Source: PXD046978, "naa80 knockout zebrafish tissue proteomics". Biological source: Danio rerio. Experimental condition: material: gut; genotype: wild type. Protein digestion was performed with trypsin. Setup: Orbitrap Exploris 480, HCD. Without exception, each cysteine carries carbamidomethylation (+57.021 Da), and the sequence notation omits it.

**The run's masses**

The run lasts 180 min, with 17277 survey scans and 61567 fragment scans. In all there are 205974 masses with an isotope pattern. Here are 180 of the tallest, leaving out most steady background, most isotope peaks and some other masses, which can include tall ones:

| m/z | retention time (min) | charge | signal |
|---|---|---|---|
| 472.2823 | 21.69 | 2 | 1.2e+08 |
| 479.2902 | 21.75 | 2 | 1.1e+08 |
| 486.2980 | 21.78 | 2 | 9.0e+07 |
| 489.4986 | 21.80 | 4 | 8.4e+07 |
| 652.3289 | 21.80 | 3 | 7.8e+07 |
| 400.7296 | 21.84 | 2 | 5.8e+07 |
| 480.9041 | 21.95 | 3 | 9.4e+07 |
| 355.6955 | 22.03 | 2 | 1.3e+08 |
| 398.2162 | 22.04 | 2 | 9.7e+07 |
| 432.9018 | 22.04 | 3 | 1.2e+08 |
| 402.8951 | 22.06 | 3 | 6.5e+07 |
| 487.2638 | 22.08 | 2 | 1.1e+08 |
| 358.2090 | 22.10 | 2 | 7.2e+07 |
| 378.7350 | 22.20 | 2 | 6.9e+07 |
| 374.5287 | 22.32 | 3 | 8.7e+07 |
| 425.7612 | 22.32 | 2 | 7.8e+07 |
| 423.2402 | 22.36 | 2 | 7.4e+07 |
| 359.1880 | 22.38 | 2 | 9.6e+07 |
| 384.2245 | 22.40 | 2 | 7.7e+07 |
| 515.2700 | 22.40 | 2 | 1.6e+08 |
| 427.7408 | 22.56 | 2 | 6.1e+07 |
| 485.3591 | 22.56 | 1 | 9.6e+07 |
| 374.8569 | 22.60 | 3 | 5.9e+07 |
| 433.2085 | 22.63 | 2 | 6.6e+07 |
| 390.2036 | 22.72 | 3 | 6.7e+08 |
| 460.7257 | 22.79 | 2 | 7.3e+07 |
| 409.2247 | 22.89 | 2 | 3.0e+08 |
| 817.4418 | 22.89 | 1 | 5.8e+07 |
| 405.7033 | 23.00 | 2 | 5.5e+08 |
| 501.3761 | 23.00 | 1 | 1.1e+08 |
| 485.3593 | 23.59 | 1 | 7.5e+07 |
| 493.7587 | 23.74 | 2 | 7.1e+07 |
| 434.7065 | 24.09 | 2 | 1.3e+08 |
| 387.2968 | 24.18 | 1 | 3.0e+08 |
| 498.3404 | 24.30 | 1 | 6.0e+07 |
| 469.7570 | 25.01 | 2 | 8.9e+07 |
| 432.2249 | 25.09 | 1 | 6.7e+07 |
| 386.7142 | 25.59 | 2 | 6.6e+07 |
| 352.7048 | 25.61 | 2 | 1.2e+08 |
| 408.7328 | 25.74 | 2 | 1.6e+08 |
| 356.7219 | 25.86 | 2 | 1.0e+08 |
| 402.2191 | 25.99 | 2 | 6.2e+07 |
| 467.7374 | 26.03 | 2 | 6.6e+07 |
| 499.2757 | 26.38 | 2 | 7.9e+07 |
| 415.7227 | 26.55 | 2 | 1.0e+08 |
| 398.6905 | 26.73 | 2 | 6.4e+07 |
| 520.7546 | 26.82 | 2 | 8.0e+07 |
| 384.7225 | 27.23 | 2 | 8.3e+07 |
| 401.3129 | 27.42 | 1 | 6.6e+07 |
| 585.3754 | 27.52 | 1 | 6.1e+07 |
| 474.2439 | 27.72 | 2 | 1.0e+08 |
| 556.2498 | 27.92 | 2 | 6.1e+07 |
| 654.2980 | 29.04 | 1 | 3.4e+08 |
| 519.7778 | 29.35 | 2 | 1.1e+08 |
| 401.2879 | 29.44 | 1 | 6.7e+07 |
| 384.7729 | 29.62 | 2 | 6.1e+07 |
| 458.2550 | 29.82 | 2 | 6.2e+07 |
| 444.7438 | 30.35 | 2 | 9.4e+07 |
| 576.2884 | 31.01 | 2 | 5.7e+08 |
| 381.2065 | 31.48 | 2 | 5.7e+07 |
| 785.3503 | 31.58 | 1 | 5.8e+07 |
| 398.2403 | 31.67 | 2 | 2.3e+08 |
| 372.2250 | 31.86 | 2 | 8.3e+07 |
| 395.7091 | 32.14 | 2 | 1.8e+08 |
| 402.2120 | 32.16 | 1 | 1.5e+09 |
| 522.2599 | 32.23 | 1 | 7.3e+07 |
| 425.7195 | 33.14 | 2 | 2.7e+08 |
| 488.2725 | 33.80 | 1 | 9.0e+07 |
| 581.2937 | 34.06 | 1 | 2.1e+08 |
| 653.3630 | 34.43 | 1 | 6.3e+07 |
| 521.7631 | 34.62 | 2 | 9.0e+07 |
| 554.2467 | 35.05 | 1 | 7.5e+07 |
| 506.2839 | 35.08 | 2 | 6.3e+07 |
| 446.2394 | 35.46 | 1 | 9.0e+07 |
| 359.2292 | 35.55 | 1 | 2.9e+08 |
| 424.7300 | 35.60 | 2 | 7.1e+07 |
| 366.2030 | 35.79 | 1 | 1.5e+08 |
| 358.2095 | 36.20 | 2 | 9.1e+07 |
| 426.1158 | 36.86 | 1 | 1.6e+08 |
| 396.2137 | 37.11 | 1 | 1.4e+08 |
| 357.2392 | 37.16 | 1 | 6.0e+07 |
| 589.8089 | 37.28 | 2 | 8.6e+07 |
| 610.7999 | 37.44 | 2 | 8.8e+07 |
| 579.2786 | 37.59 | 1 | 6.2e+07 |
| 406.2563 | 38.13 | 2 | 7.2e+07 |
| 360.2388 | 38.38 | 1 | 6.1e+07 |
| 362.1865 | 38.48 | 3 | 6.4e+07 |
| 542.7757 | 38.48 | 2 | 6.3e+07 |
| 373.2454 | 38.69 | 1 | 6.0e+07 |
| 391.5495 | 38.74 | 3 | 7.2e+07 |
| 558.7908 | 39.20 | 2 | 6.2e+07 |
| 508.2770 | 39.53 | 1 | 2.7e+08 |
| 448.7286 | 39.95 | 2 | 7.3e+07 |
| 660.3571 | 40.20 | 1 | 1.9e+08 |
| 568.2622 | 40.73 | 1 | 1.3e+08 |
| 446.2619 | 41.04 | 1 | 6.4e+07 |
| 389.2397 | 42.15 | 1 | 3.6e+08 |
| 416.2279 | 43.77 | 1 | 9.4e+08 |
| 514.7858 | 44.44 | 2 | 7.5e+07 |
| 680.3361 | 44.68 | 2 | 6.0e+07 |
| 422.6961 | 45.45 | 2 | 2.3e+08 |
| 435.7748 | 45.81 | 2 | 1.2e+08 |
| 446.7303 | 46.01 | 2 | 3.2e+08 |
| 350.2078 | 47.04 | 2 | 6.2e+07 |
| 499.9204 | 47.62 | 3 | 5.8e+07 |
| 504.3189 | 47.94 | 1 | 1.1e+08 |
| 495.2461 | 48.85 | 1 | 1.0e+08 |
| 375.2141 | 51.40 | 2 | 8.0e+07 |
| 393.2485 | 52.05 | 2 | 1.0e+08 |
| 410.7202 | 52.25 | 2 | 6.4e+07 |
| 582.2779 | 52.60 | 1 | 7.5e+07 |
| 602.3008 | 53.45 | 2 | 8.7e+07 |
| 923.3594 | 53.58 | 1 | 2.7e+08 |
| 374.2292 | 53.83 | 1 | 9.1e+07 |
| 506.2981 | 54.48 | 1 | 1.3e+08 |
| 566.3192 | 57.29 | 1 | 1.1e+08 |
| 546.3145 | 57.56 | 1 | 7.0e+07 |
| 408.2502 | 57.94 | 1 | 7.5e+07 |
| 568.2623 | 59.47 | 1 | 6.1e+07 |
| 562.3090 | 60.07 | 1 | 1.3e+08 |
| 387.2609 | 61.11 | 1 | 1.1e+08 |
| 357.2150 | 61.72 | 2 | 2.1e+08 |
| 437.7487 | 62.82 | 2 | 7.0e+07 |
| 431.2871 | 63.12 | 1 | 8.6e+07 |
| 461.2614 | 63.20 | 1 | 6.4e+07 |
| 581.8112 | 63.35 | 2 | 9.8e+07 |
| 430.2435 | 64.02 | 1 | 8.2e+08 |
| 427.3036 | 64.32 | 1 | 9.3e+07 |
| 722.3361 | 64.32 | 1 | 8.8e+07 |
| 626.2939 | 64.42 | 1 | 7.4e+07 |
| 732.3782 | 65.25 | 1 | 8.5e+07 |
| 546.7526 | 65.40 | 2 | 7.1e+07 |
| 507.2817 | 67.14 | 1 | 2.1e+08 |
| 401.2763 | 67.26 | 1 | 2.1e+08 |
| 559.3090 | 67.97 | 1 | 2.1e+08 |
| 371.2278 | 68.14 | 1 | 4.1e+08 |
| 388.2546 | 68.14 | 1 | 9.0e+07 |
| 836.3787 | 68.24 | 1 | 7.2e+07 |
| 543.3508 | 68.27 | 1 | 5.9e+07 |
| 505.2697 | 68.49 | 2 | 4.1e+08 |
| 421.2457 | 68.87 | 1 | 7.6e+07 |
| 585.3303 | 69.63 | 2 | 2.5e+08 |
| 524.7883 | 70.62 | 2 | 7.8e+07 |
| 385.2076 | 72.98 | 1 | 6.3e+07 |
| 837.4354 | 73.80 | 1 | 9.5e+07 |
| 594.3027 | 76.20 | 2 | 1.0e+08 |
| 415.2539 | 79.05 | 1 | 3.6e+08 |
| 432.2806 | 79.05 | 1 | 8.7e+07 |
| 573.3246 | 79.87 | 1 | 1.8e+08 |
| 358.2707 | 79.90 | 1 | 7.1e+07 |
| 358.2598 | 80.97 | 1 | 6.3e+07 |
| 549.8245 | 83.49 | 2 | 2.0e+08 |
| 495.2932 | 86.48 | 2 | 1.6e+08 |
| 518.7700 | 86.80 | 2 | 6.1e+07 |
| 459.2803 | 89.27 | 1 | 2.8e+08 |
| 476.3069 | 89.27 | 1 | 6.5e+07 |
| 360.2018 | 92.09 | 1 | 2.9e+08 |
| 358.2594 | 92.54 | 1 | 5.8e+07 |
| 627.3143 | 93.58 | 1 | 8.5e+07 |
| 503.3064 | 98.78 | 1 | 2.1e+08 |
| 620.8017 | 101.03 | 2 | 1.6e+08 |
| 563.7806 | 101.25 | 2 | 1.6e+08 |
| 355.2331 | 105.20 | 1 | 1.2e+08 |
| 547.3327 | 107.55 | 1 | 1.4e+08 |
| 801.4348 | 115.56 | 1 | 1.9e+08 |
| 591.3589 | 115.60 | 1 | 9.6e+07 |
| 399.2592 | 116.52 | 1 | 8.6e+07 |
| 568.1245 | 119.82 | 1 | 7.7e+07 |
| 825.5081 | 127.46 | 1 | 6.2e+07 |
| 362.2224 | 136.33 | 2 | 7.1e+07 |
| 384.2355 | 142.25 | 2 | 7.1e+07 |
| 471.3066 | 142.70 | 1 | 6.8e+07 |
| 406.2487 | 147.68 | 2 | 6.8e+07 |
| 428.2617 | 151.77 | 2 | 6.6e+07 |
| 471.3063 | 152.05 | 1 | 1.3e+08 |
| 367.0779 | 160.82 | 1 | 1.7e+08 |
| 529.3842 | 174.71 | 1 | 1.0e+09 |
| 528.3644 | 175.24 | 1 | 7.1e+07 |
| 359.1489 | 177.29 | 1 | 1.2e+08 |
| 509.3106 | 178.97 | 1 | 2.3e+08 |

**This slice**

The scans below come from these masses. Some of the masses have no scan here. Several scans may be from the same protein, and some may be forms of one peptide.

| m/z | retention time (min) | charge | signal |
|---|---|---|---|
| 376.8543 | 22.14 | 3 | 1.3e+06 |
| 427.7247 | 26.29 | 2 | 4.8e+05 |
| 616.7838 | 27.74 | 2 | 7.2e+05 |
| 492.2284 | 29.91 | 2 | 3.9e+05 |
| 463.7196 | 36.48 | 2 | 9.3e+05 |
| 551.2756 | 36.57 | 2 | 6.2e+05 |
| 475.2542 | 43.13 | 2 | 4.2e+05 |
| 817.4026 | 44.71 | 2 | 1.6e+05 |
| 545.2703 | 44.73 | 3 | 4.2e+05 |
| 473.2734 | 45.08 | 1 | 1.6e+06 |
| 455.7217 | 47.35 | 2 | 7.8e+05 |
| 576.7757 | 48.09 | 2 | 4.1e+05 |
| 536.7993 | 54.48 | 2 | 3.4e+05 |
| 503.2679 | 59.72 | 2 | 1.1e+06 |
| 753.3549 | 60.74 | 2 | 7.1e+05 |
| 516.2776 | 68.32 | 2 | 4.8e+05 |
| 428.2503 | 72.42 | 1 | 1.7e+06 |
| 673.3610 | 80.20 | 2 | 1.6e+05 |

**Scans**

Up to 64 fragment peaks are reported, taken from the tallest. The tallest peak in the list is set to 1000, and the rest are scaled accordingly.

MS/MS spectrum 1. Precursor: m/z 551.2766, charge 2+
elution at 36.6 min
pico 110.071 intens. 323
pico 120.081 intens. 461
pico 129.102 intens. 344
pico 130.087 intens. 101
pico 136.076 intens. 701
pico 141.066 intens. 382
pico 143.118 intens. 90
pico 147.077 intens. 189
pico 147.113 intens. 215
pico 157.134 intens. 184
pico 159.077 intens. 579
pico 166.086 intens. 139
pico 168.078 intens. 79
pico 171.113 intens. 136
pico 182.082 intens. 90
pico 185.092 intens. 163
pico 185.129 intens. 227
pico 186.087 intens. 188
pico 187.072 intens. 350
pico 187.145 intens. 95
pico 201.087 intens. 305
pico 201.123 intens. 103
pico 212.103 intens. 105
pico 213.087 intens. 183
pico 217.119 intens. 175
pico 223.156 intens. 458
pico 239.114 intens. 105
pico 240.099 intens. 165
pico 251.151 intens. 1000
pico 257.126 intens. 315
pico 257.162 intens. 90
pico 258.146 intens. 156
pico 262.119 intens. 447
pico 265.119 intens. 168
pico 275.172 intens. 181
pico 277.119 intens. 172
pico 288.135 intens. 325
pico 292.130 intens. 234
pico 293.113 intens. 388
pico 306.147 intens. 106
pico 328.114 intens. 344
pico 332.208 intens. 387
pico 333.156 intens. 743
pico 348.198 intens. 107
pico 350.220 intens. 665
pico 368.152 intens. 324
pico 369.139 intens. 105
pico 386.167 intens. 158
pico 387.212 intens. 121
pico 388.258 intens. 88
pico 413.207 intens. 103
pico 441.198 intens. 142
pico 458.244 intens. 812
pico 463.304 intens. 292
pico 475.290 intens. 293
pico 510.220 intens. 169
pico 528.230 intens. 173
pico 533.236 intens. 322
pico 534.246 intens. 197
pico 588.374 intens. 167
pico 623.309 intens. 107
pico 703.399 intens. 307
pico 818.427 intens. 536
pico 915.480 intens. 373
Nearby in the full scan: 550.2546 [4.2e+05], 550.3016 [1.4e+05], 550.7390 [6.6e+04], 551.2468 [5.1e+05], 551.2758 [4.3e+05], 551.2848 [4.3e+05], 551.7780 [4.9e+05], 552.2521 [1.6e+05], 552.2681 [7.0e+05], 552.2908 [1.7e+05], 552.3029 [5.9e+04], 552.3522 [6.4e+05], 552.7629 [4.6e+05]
Suggested sequence: GEPDDISIQK (confidence 99%)
Fragment ions: y1-H2O+ (129.102) | y1-NH3+ (130.087) | y1+ (147.113) | a2+ (159.077) | b2+ (187.072) | y2-H2O+ (257.162) | y2-NH3+ (258.146) | y2+ (275.172) | PDD internal (328.114) | y3+ (388.258) | PDDI internal (441.198) | y8++ (458.244) | y4+ (475.290) | PDDIS internal (528.230) | y5+ (588.374) | y6+ (703.399) | y7+ (818.427) | y8+ (915.480)

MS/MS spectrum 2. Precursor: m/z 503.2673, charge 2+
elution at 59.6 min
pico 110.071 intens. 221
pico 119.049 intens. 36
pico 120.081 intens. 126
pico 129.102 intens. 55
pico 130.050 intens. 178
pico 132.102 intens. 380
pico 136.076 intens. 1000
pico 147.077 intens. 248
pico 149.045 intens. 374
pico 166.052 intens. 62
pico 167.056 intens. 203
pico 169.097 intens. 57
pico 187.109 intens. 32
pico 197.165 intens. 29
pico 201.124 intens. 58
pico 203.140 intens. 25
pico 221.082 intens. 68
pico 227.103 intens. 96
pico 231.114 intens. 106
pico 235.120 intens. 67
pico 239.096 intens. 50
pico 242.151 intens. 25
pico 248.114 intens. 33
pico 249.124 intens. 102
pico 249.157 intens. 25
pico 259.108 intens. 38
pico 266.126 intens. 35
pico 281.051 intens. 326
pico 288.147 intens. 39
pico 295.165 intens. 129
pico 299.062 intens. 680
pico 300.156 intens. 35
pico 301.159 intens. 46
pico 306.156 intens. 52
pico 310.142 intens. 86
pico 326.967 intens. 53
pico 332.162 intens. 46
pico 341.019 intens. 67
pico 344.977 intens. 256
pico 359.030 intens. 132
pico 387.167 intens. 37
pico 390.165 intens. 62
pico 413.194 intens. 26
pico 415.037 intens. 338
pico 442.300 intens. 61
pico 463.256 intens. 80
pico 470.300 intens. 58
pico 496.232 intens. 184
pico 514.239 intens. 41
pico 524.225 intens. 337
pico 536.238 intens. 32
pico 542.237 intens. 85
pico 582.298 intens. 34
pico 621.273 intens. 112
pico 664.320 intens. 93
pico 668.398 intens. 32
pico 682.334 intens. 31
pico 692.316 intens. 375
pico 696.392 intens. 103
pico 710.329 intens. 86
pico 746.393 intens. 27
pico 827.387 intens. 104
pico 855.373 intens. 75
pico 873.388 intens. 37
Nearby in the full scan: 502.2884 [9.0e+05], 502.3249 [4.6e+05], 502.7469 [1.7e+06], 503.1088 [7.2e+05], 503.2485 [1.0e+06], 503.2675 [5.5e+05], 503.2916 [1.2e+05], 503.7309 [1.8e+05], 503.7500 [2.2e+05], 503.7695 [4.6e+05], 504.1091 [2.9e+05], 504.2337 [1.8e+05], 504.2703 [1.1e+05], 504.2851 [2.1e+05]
Suggested sequence: no reliable match

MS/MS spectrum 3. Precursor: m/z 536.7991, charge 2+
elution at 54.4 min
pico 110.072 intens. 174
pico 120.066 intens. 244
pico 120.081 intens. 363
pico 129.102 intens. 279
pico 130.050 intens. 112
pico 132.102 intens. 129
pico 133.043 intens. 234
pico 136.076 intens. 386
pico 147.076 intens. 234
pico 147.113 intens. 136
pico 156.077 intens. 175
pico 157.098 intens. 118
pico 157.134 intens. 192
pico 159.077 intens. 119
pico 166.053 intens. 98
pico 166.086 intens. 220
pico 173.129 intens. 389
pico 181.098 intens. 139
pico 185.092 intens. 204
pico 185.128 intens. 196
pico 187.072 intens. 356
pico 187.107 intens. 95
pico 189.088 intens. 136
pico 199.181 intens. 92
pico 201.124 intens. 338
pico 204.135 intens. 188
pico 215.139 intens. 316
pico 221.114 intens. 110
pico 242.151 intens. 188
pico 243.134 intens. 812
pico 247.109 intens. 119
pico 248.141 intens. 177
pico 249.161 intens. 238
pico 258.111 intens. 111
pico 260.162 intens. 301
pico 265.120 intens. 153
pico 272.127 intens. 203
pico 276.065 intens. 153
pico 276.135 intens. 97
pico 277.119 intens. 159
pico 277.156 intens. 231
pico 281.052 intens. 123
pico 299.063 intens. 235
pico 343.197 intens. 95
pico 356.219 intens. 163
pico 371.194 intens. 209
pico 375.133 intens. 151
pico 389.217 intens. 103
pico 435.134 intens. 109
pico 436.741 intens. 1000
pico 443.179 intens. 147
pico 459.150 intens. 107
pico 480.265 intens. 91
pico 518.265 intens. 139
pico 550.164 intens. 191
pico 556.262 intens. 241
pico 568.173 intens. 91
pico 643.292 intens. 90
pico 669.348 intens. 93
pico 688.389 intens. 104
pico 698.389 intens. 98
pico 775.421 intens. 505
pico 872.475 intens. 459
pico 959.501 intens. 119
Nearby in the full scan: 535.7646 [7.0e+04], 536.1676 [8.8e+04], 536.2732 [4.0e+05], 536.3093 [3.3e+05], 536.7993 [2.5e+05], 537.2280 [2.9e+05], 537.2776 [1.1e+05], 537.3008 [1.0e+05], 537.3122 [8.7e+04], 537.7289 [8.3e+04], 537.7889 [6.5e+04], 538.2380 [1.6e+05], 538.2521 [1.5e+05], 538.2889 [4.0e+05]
Suggested sequence: ISPSEELIGK (confidence 99%)
Fragment ions: y1-H2O+ (129.102) | y1+ (147.113) | a2+ (173.129) | y2-NH3+ (187.107) | b2+ (201.124) | y2+ (204.135) | SPS internal (272.127) | ELI internal (356.219) | y8++ (436.741) | PSEE internal (443.179) | PSEEL internal (556.262) | b6+ (643.292) | PSEELI internal (669.348) | y6+ (688.389) | y7+ (775.421) | y8+ (872.475) | y9+ (959.501)

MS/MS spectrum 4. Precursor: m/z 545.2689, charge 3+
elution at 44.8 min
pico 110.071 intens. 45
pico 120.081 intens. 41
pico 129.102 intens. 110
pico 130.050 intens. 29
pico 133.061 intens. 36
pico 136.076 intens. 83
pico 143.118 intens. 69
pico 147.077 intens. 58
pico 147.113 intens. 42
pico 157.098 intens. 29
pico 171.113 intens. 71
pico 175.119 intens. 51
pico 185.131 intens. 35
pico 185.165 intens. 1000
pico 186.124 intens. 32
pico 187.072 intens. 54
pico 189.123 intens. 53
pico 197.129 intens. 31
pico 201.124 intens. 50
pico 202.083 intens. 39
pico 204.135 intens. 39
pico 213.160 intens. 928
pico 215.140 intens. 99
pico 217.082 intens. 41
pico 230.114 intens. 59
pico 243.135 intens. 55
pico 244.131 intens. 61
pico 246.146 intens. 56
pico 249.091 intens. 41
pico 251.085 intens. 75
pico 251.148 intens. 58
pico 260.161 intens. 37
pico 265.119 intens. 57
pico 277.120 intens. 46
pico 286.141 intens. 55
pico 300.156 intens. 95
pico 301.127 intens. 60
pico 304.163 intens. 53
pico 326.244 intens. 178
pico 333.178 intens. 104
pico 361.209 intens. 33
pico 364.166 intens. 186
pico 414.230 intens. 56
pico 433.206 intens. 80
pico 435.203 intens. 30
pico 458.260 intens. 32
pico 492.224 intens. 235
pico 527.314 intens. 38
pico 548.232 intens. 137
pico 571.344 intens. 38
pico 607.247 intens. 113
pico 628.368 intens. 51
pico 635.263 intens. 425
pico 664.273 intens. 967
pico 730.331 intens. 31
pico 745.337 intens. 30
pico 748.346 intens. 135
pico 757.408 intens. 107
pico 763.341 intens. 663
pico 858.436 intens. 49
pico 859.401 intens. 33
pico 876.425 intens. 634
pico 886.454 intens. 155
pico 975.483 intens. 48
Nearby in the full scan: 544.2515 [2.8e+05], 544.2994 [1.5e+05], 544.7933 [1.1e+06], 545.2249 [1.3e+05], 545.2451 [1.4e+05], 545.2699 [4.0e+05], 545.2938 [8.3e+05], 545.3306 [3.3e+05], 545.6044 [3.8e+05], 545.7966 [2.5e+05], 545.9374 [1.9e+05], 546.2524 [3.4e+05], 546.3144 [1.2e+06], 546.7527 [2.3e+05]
Suggested sequence: KVTELGEELSDEER (confidence 99%)
Fragment ions: y1+ (175.119) | y2+ (304.163) | y3+ (433.206) | b4+ (458.260) | y4+ (548.232) | b5+ (571.344) | b6+ (628.368) | y5+ (635.263) | y6+ (748.346) | b7+ (757.408) | b8+ (886.454)

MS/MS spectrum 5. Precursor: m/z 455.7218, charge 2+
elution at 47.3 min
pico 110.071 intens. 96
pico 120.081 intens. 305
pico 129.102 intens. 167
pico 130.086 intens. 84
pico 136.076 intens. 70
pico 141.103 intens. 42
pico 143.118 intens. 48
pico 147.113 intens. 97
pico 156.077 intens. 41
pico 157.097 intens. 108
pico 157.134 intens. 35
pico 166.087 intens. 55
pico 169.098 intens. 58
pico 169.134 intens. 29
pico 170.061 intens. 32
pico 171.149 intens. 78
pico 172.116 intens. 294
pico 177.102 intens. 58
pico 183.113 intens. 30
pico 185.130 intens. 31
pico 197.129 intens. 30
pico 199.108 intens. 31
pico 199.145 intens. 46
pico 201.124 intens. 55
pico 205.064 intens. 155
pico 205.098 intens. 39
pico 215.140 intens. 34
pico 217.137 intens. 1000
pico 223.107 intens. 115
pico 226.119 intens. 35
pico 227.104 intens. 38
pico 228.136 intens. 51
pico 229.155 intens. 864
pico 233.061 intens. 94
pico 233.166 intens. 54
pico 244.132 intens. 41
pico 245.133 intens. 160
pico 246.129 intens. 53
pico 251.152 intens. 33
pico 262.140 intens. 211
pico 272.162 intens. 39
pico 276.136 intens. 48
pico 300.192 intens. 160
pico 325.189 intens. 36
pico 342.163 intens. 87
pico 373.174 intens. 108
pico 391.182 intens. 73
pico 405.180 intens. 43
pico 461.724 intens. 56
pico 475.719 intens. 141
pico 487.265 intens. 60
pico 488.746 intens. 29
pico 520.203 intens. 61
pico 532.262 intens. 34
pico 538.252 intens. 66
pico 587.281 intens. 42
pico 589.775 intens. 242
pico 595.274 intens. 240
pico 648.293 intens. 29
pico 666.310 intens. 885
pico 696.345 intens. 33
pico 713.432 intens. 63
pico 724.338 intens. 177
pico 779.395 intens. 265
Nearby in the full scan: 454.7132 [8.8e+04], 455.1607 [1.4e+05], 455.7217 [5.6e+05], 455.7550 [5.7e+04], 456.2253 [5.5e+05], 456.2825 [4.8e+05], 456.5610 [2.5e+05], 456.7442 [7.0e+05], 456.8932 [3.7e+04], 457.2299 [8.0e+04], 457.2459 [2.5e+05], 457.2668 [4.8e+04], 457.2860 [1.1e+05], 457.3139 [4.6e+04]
Suggested sequence: MLAGFEDK (confidence 99%)
Fragment ions: Imm-F (120.081) | y1-H2O+ (129.102) | y1-NH3+ (130.086) | y1+ (147.113) | LA-CO internal (157.134) | GF-CO internal (177.102) | LA internal (185.130) | GF internal (205.098) | a2+ (217.137) | y2-H2O+ (244.132) | b2+ (245.133) | y2+ (262.140) | AGF internal (276.136) | y3-H2O+ (373.174) | y3+ (391.182) | AGFE internal (405.180) | y4+ (538.252) | y5+ (595.274) | y6+ (666.310) | y7+ (779.395)

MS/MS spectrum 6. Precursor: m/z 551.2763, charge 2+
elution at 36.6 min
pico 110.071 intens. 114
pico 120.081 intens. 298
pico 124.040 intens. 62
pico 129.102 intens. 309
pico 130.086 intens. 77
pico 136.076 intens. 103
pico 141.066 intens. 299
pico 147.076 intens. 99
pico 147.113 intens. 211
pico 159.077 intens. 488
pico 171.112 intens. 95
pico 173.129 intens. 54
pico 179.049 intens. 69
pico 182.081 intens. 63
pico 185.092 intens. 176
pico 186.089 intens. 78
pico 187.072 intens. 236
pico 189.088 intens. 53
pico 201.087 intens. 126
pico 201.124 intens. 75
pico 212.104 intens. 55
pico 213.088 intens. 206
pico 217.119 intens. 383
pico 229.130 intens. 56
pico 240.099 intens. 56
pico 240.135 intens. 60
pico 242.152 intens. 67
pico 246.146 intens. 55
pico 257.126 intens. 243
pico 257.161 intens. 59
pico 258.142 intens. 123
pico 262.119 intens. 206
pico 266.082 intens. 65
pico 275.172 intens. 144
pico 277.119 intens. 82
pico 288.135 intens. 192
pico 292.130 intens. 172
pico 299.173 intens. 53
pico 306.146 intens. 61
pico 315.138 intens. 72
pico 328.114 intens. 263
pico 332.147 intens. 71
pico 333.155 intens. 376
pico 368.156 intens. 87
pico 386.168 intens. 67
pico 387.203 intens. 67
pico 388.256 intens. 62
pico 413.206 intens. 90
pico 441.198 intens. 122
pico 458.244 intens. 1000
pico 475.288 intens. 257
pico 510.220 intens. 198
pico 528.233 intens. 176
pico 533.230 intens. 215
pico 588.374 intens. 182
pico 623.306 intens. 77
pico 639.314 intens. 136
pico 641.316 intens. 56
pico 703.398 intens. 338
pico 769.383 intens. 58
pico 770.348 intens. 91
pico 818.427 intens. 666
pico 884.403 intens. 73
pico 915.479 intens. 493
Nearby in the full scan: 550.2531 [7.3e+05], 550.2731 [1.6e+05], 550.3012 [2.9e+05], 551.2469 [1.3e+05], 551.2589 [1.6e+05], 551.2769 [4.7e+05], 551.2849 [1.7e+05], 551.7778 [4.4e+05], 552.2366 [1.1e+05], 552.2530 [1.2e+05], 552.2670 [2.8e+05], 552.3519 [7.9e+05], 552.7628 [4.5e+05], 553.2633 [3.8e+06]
The same precursor as scan 1 and at about the same time. The peaks in common include scan 1's y2+, y3+, y4+, y5+, y6+, y7+, y8+ and y8++.
Suggested sequence: GEPDDISIQK (confidence 99%)
Fragment ions: y1-H2O+ (129.102) | y1-NH3+ (130.086) | y1+ (147.113) | a2+ (159.077) | b2+ (187.072) | y2-H2O+ (257.161) | y2+ (275.172) | PDD internal (328.114) | y3+ (388.256) | PDDI internal (441.198) | y8++ (458.244) | y4+ (475.288) | PDDIS internal (528.233) | y5+ (588.374) | PDDISI internal (641.316) | y6+ (703.398) | y7+ (818.427) | y8+ (915.479)

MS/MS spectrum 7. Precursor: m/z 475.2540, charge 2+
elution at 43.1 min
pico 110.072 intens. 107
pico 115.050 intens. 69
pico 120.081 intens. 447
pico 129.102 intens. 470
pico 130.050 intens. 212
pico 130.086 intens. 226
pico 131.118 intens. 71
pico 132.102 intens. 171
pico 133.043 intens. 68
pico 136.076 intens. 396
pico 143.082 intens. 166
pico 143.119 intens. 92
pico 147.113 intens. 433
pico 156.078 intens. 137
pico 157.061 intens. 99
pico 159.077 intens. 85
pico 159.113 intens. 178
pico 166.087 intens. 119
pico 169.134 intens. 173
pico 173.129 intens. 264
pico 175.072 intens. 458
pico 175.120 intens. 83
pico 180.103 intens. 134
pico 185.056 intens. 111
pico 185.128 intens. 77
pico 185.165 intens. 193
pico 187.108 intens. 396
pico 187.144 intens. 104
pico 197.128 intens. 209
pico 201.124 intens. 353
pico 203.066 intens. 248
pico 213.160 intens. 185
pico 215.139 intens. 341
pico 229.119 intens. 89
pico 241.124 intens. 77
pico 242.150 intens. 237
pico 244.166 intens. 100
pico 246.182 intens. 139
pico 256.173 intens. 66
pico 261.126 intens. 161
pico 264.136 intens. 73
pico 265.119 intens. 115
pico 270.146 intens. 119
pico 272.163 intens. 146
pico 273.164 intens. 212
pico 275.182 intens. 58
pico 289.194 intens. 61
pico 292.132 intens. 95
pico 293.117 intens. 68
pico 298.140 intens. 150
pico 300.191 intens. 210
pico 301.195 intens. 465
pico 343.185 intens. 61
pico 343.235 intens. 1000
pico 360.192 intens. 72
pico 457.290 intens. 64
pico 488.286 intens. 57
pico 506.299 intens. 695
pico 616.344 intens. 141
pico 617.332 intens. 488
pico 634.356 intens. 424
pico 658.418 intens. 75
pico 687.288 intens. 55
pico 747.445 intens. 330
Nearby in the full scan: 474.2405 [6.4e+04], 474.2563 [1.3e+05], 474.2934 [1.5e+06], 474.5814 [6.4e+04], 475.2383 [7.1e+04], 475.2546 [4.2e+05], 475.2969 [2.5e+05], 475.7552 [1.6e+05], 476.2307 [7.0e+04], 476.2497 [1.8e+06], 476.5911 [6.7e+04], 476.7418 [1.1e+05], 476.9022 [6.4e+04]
Suggested sequence: DSLQYPVK (confidence 99%)
Fragment ions: y1-H2O+ (129.102) | y1-NH3+ (130.086) | Imm-Y (136.076) | y1+ (147.113) | a2+ (175.072) | b2-H2O+ (185.056) | b2+ (203.066) | y2+ (246.182) | b3-H2O+ (298.140) | y3+ (343.235) | YPV internal (360.192) | y4-H2O+ (488.286) | y4+ (506.299) | y5-NH3+ (617.332) | y5+ (634.356) | y6+ (747.445)

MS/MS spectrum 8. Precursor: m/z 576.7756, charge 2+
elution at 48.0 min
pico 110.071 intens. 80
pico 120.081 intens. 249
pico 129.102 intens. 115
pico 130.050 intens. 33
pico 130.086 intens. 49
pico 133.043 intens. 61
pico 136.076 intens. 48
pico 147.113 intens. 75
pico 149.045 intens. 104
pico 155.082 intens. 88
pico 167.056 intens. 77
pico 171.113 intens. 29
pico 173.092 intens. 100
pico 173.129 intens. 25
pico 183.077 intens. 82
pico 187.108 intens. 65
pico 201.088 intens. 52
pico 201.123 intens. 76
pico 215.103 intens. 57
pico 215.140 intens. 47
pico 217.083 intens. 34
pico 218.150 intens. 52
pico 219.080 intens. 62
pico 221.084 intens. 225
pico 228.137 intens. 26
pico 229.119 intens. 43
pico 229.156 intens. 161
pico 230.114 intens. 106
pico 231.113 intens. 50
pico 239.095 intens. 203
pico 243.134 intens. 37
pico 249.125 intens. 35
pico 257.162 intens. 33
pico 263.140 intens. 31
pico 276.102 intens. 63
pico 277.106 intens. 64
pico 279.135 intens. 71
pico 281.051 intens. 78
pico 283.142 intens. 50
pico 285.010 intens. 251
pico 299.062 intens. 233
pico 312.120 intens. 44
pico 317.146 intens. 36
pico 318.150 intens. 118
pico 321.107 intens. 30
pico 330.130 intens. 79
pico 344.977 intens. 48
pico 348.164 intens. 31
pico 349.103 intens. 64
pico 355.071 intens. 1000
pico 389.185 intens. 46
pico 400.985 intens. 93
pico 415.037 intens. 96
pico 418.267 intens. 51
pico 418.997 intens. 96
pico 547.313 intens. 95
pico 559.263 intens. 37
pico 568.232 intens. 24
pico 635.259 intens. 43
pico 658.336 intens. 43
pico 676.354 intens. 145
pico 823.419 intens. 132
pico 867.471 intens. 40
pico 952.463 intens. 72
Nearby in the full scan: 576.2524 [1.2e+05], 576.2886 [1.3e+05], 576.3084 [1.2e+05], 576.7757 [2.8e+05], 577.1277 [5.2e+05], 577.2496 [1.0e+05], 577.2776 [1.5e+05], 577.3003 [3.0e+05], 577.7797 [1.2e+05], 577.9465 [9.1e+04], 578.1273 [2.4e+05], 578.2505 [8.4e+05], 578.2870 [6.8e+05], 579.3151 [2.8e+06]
Suggested sequence: EAEFEESLAK (confidence 99%)
Fragment ions: Imm-F (120.081) | y1-H2O+ (129.102) | y1-NH3+ (130.086) | y1+ (147.113) | a2+ (173.092) | b2-H2O+ (183.077) | b2+ (201.088) | y2-NH3+ (201.123) | y2+ (218.150) | b3-H2O+ (312.120) | b3+ (330.130) | y4+ (418.267) | y5+ (547.313) | y6-H2O+ (658.336) | y6+ (676.354) | y7+ (823.419) | y8+ (952.463)

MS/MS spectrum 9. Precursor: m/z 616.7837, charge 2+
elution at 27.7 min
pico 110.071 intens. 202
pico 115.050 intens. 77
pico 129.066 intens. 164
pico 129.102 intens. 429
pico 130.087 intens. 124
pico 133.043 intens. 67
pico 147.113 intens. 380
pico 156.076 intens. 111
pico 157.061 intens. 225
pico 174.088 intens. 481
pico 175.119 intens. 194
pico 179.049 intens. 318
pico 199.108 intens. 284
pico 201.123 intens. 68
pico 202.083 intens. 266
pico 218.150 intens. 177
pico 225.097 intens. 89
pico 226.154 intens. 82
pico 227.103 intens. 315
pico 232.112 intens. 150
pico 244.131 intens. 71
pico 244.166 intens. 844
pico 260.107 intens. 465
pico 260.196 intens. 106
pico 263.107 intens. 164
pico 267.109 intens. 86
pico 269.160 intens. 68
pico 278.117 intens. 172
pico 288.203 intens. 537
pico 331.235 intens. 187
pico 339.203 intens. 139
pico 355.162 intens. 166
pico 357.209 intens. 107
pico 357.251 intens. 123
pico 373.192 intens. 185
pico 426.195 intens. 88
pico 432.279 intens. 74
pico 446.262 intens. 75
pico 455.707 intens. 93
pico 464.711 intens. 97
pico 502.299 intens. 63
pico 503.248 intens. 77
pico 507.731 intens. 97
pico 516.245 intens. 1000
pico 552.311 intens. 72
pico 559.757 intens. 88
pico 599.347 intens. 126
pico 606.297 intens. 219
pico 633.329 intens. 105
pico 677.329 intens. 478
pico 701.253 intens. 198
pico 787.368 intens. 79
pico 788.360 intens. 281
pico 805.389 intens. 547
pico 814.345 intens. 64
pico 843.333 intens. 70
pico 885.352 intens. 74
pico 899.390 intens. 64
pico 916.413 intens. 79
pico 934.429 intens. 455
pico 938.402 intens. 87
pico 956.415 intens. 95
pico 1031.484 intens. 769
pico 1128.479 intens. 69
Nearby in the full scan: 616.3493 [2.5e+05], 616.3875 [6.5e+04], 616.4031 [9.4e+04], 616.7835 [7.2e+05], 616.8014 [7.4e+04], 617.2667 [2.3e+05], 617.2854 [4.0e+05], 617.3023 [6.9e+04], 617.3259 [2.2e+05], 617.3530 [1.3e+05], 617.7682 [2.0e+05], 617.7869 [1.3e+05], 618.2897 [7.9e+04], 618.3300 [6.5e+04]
Suggested sequence: NSPEQACDLAK (confidence 99%)
Fragment ions: y1-H2O+ (129.102) | y1-NH3+ (130.087) | Imm-C(cam) (133.043) | y1+ (147.113) | a2+ (174.088) | PE-CO internal (199.108) | y2-NH3+ (201.123) | b2+ (202.083) | y2+ (218.150) | PE internal (227.103) | y3+ (331.235) | PEQ internal (355.162) | y4+ (446.262) | y9-NH3++ (507.731) | y9++ (516.245) | y10++ (559.757) | y5+ (606.297) | y6+ (677.329) | PEQACD internal (701.253) | y7-NH3+ (788.360) | y7+ (805.389) | y8-H2O+ (916.413) | y8+ (934.429) | y9+ (1031.484)

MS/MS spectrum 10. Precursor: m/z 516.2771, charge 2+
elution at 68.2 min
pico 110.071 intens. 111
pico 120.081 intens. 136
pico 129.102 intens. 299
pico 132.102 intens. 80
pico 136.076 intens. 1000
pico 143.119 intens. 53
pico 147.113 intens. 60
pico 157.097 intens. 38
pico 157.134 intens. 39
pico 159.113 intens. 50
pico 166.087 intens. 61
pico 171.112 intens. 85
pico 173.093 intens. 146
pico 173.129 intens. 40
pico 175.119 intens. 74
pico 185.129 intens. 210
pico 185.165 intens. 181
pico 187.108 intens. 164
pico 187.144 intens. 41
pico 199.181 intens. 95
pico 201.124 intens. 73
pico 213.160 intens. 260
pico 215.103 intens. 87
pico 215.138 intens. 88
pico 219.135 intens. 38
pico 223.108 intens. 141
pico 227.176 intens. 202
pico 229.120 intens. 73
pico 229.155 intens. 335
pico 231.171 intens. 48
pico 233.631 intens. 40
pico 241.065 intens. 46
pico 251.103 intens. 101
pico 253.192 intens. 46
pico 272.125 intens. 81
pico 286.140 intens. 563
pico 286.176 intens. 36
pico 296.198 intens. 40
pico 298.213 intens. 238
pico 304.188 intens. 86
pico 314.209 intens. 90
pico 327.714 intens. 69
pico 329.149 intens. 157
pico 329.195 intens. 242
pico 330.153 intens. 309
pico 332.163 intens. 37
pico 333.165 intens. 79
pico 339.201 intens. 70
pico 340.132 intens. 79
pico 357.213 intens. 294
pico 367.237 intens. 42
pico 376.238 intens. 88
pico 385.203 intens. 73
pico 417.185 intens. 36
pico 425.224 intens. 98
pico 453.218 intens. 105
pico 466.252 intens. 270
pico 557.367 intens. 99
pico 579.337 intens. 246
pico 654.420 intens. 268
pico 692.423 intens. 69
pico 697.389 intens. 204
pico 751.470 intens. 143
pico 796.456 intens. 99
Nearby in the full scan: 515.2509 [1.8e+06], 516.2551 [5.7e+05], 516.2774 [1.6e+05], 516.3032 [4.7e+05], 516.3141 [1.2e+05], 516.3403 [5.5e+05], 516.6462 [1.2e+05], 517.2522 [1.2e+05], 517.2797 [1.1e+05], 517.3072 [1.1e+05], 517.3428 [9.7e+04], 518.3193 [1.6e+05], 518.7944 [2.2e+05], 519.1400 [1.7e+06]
Suggested sequence: unknown

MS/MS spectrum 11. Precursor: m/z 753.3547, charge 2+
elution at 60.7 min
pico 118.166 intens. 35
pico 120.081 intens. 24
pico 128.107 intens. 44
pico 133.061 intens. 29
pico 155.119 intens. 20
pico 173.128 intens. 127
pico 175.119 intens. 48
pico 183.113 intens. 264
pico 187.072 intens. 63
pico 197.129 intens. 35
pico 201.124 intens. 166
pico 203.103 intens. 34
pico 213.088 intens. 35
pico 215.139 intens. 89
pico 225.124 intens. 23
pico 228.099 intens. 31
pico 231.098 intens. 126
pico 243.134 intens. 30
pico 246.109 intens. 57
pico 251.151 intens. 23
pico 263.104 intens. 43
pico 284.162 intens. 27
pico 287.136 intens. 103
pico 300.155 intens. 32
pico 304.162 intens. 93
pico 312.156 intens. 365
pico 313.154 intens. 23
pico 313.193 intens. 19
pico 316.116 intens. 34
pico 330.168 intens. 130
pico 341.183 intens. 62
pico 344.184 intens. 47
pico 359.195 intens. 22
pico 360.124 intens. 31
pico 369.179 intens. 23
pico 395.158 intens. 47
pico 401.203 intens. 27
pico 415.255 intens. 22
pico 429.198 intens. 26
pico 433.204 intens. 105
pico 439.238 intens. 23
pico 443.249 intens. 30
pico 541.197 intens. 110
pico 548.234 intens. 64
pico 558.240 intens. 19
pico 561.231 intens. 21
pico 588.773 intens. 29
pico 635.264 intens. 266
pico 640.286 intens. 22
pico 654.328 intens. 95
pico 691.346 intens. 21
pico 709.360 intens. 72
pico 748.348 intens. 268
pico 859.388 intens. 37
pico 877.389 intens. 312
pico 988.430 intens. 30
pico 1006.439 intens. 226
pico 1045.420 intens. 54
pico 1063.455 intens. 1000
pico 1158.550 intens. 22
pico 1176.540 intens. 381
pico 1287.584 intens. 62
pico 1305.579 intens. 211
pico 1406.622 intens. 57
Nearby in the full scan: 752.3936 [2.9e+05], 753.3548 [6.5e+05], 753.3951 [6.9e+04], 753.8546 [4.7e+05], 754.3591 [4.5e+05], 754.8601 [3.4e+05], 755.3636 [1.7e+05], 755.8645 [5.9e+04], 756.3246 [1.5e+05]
Compared with scan 4, the neutral mass is about 128.09 Da lighter. Shared peaks include scan 4's y1+, y2+, y3+, y4+, y5+ and y6+. Shifted by that mass: scan 4's b4+ to 330.168 (b3+ here), b5+ to 443.249 (b4+ here).
Suggested sequence: VTELGEELSDEER (confidence 99%)
Fragment ions: a2+ (173.128) | y1+ (175.119) | b2-H2O+ (183.113) | GE internal (187.072) | b2+ (201.124) | TE-CO internal (203.103) | TE-H2O internal (213.088) | EL-CO internal (215.139) | EL-H2O internal (225.124) | TE internal (231.098) | EL internal (243.134) | y2-NH3+ (287.136) | ELG internal (300.155) | y2+ (304.162) | b3-H2O+ (312.156) | GEE internal (316.116) | b3+ (330.168) | TEL internal (344.184) | TELG internal (401.203) | a4+ (415.255) | ELGE internal (429.198) | y3+ (433.204) | b4+ (443.249) | y4+ (548.234) | y10++ (588.773) | y5+ (635.264) | y6+ (748.348) | y7-H2O+ (859.388) | y7+ (877.389) | y8-H2O+ (988.430) | y8+ (1006.439) | y9+ (1063.455) | y10+ (1176.540) | y11-H2O+ (1287.584) | y11+ (1305.579) | y12+ (1406.622)

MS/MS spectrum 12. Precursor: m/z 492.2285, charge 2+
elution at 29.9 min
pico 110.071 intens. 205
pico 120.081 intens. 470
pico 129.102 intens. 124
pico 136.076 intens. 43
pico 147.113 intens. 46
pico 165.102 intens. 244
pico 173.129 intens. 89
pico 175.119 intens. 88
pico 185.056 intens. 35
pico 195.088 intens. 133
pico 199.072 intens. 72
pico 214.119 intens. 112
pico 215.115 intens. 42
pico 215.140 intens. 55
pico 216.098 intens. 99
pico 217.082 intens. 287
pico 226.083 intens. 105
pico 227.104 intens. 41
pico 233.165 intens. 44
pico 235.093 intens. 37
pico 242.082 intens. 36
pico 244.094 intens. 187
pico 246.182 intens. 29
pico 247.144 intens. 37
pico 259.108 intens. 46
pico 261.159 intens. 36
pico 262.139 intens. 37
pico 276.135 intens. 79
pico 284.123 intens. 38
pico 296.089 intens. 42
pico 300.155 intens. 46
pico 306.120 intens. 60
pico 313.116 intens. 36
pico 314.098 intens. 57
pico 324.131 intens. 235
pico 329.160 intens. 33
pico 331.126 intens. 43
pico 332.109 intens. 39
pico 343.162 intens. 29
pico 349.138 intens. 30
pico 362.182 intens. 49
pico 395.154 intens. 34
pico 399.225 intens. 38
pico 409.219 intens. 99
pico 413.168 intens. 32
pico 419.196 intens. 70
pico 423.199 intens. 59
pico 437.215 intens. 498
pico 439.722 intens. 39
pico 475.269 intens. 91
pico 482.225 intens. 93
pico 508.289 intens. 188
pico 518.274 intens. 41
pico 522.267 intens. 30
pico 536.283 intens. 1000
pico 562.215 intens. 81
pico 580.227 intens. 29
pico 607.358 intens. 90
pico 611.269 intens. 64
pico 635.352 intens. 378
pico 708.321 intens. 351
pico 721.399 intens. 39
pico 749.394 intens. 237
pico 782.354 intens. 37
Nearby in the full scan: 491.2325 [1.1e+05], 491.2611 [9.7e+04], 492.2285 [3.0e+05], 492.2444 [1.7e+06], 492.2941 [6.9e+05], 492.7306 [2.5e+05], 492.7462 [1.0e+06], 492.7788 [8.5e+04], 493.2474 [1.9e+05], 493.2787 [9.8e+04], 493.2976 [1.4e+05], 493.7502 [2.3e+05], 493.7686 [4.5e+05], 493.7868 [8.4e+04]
Suggested sequence: FQPEGYDK (confidence 80%) or something else (confidence 20%)
Fragment ions: Imm-F (120.081) | y1-H2O+ (129.102) | Imm-Y (136.076) | y1+ (147.113) | b2-NH3+ (259.108) | y2+ (262.139) | b2+ (276.135) | y4+ (482.225) | y5+ (611.269) | y6+ (708.321)

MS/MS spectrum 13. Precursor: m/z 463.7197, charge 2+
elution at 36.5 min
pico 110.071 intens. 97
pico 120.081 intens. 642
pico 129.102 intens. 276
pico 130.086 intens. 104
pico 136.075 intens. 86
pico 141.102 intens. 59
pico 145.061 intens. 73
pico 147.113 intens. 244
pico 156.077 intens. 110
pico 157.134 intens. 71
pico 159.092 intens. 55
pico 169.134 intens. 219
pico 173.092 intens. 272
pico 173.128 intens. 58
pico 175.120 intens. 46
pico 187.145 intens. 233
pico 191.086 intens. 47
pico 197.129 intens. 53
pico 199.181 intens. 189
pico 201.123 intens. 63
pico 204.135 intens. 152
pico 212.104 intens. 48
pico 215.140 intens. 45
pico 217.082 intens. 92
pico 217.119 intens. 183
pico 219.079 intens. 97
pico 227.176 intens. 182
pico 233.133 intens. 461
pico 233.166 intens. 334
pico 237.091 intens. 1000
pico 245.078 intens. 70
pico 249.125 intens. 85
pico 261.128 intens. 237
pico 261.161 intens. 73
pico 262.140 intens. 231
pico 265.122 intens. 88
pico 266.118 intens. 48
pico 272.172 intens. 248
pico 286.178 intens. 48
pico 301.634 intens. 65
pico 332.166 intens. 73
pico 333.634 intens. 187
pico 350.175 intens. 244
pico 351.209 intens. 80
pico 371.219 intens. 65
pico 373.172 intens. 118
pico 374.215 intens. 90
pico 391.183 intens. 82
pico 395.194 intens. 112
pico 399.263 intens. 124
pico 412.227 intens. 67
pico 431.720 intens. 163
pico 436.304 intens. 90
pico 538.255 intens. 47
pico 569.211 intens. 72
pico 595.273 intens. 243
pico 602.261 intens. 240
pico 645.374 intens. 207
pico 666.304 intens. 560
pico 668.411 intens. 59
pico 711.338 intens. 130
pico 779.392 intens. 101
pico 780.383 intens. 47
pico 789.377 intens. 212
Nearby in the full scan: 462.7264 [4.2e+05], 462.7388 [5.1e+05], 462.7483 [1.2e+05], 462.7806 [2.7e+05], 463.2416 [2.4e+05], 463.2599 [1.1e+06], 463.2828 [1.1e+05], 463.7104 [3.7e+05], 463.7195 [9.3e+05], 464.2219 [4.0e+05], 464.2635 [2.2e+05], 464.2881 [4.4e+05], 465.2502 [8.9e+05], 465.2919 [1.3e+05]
Relative to scan 5, the neutral mass is about 16.00 Da heavier. Recurring here: scan 5's y1+, y2+, y3+, y4+, y5+, y6+ and y7+. Shifted by that mass: that scan's b2+ to 261.128.
Suggested sequence: M[+15.9949]LAGFEDK (confidence 99%)
Fragment ions: Imm-F (120.081) | y1-H2O+ (129.102) | y1-NH3+ (130.086) | y1+ (147.113) | b2-CH4SO+ (197.129) | a2+ (233.133) | b2+ (261.128) | y2+ (262.140) | b3+ (332.166) | y3-H2O+ (373.172) | y3+ (391.183) | precursor-CH4SO++ (431.720) | y4+ (538.255) | y5+ (595.273) | y6+ (666.304) | y7+ (779.392)

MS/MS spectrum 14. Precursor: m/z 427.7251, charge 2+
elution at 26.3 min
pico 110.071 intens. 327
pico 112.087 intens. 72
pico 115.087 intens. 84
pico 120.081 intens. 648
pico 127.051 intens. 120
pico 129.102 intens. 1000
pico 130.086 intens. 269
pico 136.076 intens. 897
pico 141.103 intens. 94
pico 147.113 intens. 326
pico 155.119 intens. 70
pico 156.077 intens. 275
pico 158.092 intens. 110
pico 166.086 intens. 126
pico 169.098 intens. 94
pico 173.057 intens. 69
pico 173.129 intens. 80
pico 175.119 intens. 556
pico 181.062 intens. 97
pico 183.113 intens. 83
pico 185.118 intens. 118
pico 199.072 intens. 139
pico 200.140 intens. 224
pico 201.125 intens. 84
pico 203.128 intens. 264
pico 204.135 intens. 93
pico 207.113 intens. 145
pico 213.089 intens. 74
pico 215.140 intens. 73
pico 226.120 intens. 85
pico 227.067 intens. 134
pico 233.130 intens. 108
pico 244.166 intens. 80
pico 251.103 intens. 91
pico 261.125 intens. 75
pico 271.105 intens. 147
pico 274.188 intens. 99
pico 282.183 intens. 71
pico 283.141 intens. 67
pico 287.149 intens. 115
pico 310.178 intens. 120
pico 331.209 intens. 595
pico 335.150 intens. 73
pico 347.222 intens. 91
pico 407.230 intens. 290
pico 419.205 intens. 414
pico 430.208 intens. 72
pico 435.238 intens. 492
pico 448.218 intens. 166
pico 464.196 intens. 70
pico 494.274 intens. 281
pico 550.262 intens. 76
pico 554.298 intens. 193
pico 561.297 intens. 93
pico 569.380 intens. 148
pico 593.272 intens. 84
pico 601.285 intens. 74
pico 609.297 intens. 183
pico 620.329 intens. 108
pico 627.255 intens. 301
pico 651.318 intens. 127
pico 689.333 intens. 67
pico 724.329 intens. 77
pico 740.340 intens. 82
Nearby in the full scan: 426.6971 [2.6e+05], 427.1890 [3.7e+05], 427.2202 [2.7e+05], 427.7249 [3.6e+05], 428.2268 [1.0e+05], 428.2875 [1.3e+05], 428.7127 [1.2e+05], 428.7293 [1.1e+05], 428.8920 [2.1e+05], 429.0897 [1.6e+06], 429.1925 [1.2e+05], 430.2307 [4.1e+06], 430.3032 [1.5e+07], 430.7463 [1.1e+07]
Suggested sequence: GDKFPYK (confidence 98%)
Fragment ions: Imm-F (120.081) | y1-H2O+ (129.102) | y1-NH3+ (130.086) | Imm-Y (136.076) | y1+ (147.113) | b2+ (173.057) | b3-H2O+ (283.141) | y2+ (310.178) | y3+ (407.230) | precursor-NH3++ (419.205) | b4-H2O+ (430.208) | b4+ (448.218) | y4+ (554.298)

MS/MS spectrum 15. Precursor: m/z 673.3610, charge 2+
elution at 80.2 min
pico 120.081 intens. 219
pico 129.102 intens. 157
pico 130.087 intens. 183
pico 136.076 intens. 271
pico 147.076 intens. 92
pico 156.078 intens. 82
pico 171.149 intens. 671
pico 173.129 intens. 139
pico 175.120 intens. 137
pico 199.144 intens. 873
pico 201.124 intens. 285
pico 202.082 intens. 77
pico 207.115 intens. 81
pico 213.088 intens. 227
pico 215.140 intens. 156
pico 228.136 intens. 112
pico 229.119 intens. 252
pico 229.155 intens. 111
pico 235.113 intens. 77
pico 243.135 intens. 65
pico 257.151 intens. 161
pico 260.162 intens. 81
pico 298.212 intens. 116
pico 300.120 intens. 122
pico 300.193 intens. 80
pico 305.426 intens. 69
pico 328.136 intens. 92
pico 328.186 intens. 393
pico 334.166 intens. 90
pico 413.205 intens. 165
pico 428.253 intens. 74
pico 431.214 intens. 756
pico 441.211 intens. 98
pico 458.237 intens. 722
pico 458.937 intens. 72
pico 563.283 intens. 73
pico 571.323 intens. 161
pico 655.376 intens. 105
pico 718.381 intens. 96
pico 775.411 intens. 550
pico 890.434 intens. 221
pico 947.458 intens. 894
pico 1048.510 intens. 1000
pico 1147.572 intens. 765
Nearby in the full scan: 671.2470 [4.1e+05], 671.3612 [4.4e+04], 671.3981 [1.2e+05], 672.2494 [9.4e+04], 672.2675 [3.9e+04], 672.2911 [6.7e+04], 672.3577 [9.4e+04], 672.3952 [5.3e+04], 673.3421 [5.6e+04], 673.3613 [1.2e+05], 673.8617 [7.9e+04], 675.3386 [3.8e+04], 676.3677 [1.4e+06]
Suggested sequence: VVVTGDGFIPGER (confidence 99%)
Fragment ions: Imm-F (120.081) | a2+ (171.149) | VT-CO internal (173.129) | y1+ (175.120) | b2+ (199.144) | VT internal (201.124) | b3+ (298.212) | VVT internal (300.193) | y4-NH3+ (441.211) | y4+ (458.237) | y5+ (571.323) | y6+ (718.381) | b8+ (775.411) | y8+ (890.434) | y9+ (947.458) | y10+ (1048.510) | y11+ (1147.572)

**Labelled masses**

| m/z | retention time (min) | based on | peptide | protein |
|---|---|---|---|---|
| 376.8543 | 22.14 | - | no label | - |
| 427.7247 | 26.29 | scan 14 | GDKFPYK | itpa |
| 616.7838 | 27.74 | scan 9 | NSPEQACDLAK | ywhaz |
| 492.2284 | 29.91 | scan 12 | FQPEGYDK (uncertain) | itpa, if the peptide is right |
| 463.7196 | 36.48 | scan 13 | M[+15.9949]LAGFEDK | itpa |
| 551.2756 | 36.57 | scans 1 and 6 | GEPDDISIQK | itpa |
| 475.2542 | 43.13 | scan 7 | DSLQYPVK | CH211-31O18.3-001 |
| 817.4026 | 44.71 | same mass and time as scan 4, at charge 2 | KVTELGEELSDEER | ywhaz |
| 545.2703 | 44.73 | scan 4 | KVTELGEELSDEER | ywhaz |
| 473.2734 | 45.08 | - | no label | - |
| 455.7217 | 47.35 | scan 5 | MLAGFEDK | itpa |
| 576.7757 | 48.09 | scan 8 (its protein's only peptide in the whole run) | EAEFEESLAK | wdr3 (rests on one peptide) |
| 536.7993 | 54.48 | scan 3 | ISPSEELIGK | CH211-31O18.3-001 |
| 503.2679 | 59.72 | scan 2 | no label | - |
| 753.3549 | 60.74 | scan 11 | VTELGEELSDEER | ywhaz |
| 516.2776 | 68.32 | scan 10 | no label | - |
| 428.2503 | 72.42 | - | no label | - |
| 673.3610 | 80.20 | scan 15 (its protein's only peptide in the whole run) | VVVTGDGFIPGER | lclat1 (rests on one peptide) |

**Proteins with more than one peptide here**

- Scans 1, 5, 6, 13 and 14: 3 peptides of Inosine triphosphate pyrophosphatase (itpa, A5WVX0). These scans cover residues 27-33, 46-55 and 102-109 of its 203 residues. Scan 12 may belong here too.
- Scans 3 and 7: 2 peptides of Novel protein (CH211-31O18.3-001, Q1LYP9). These scans cover residues 20-29 and 188-195 of its 274 residues.
- Scans 4, 9 and 11: 3 peptides of 14-3-3 protein zeta/delta (ywhaz, B8JLJ3). These scans cover residues 28-41 and 182-192 of its 244 residues.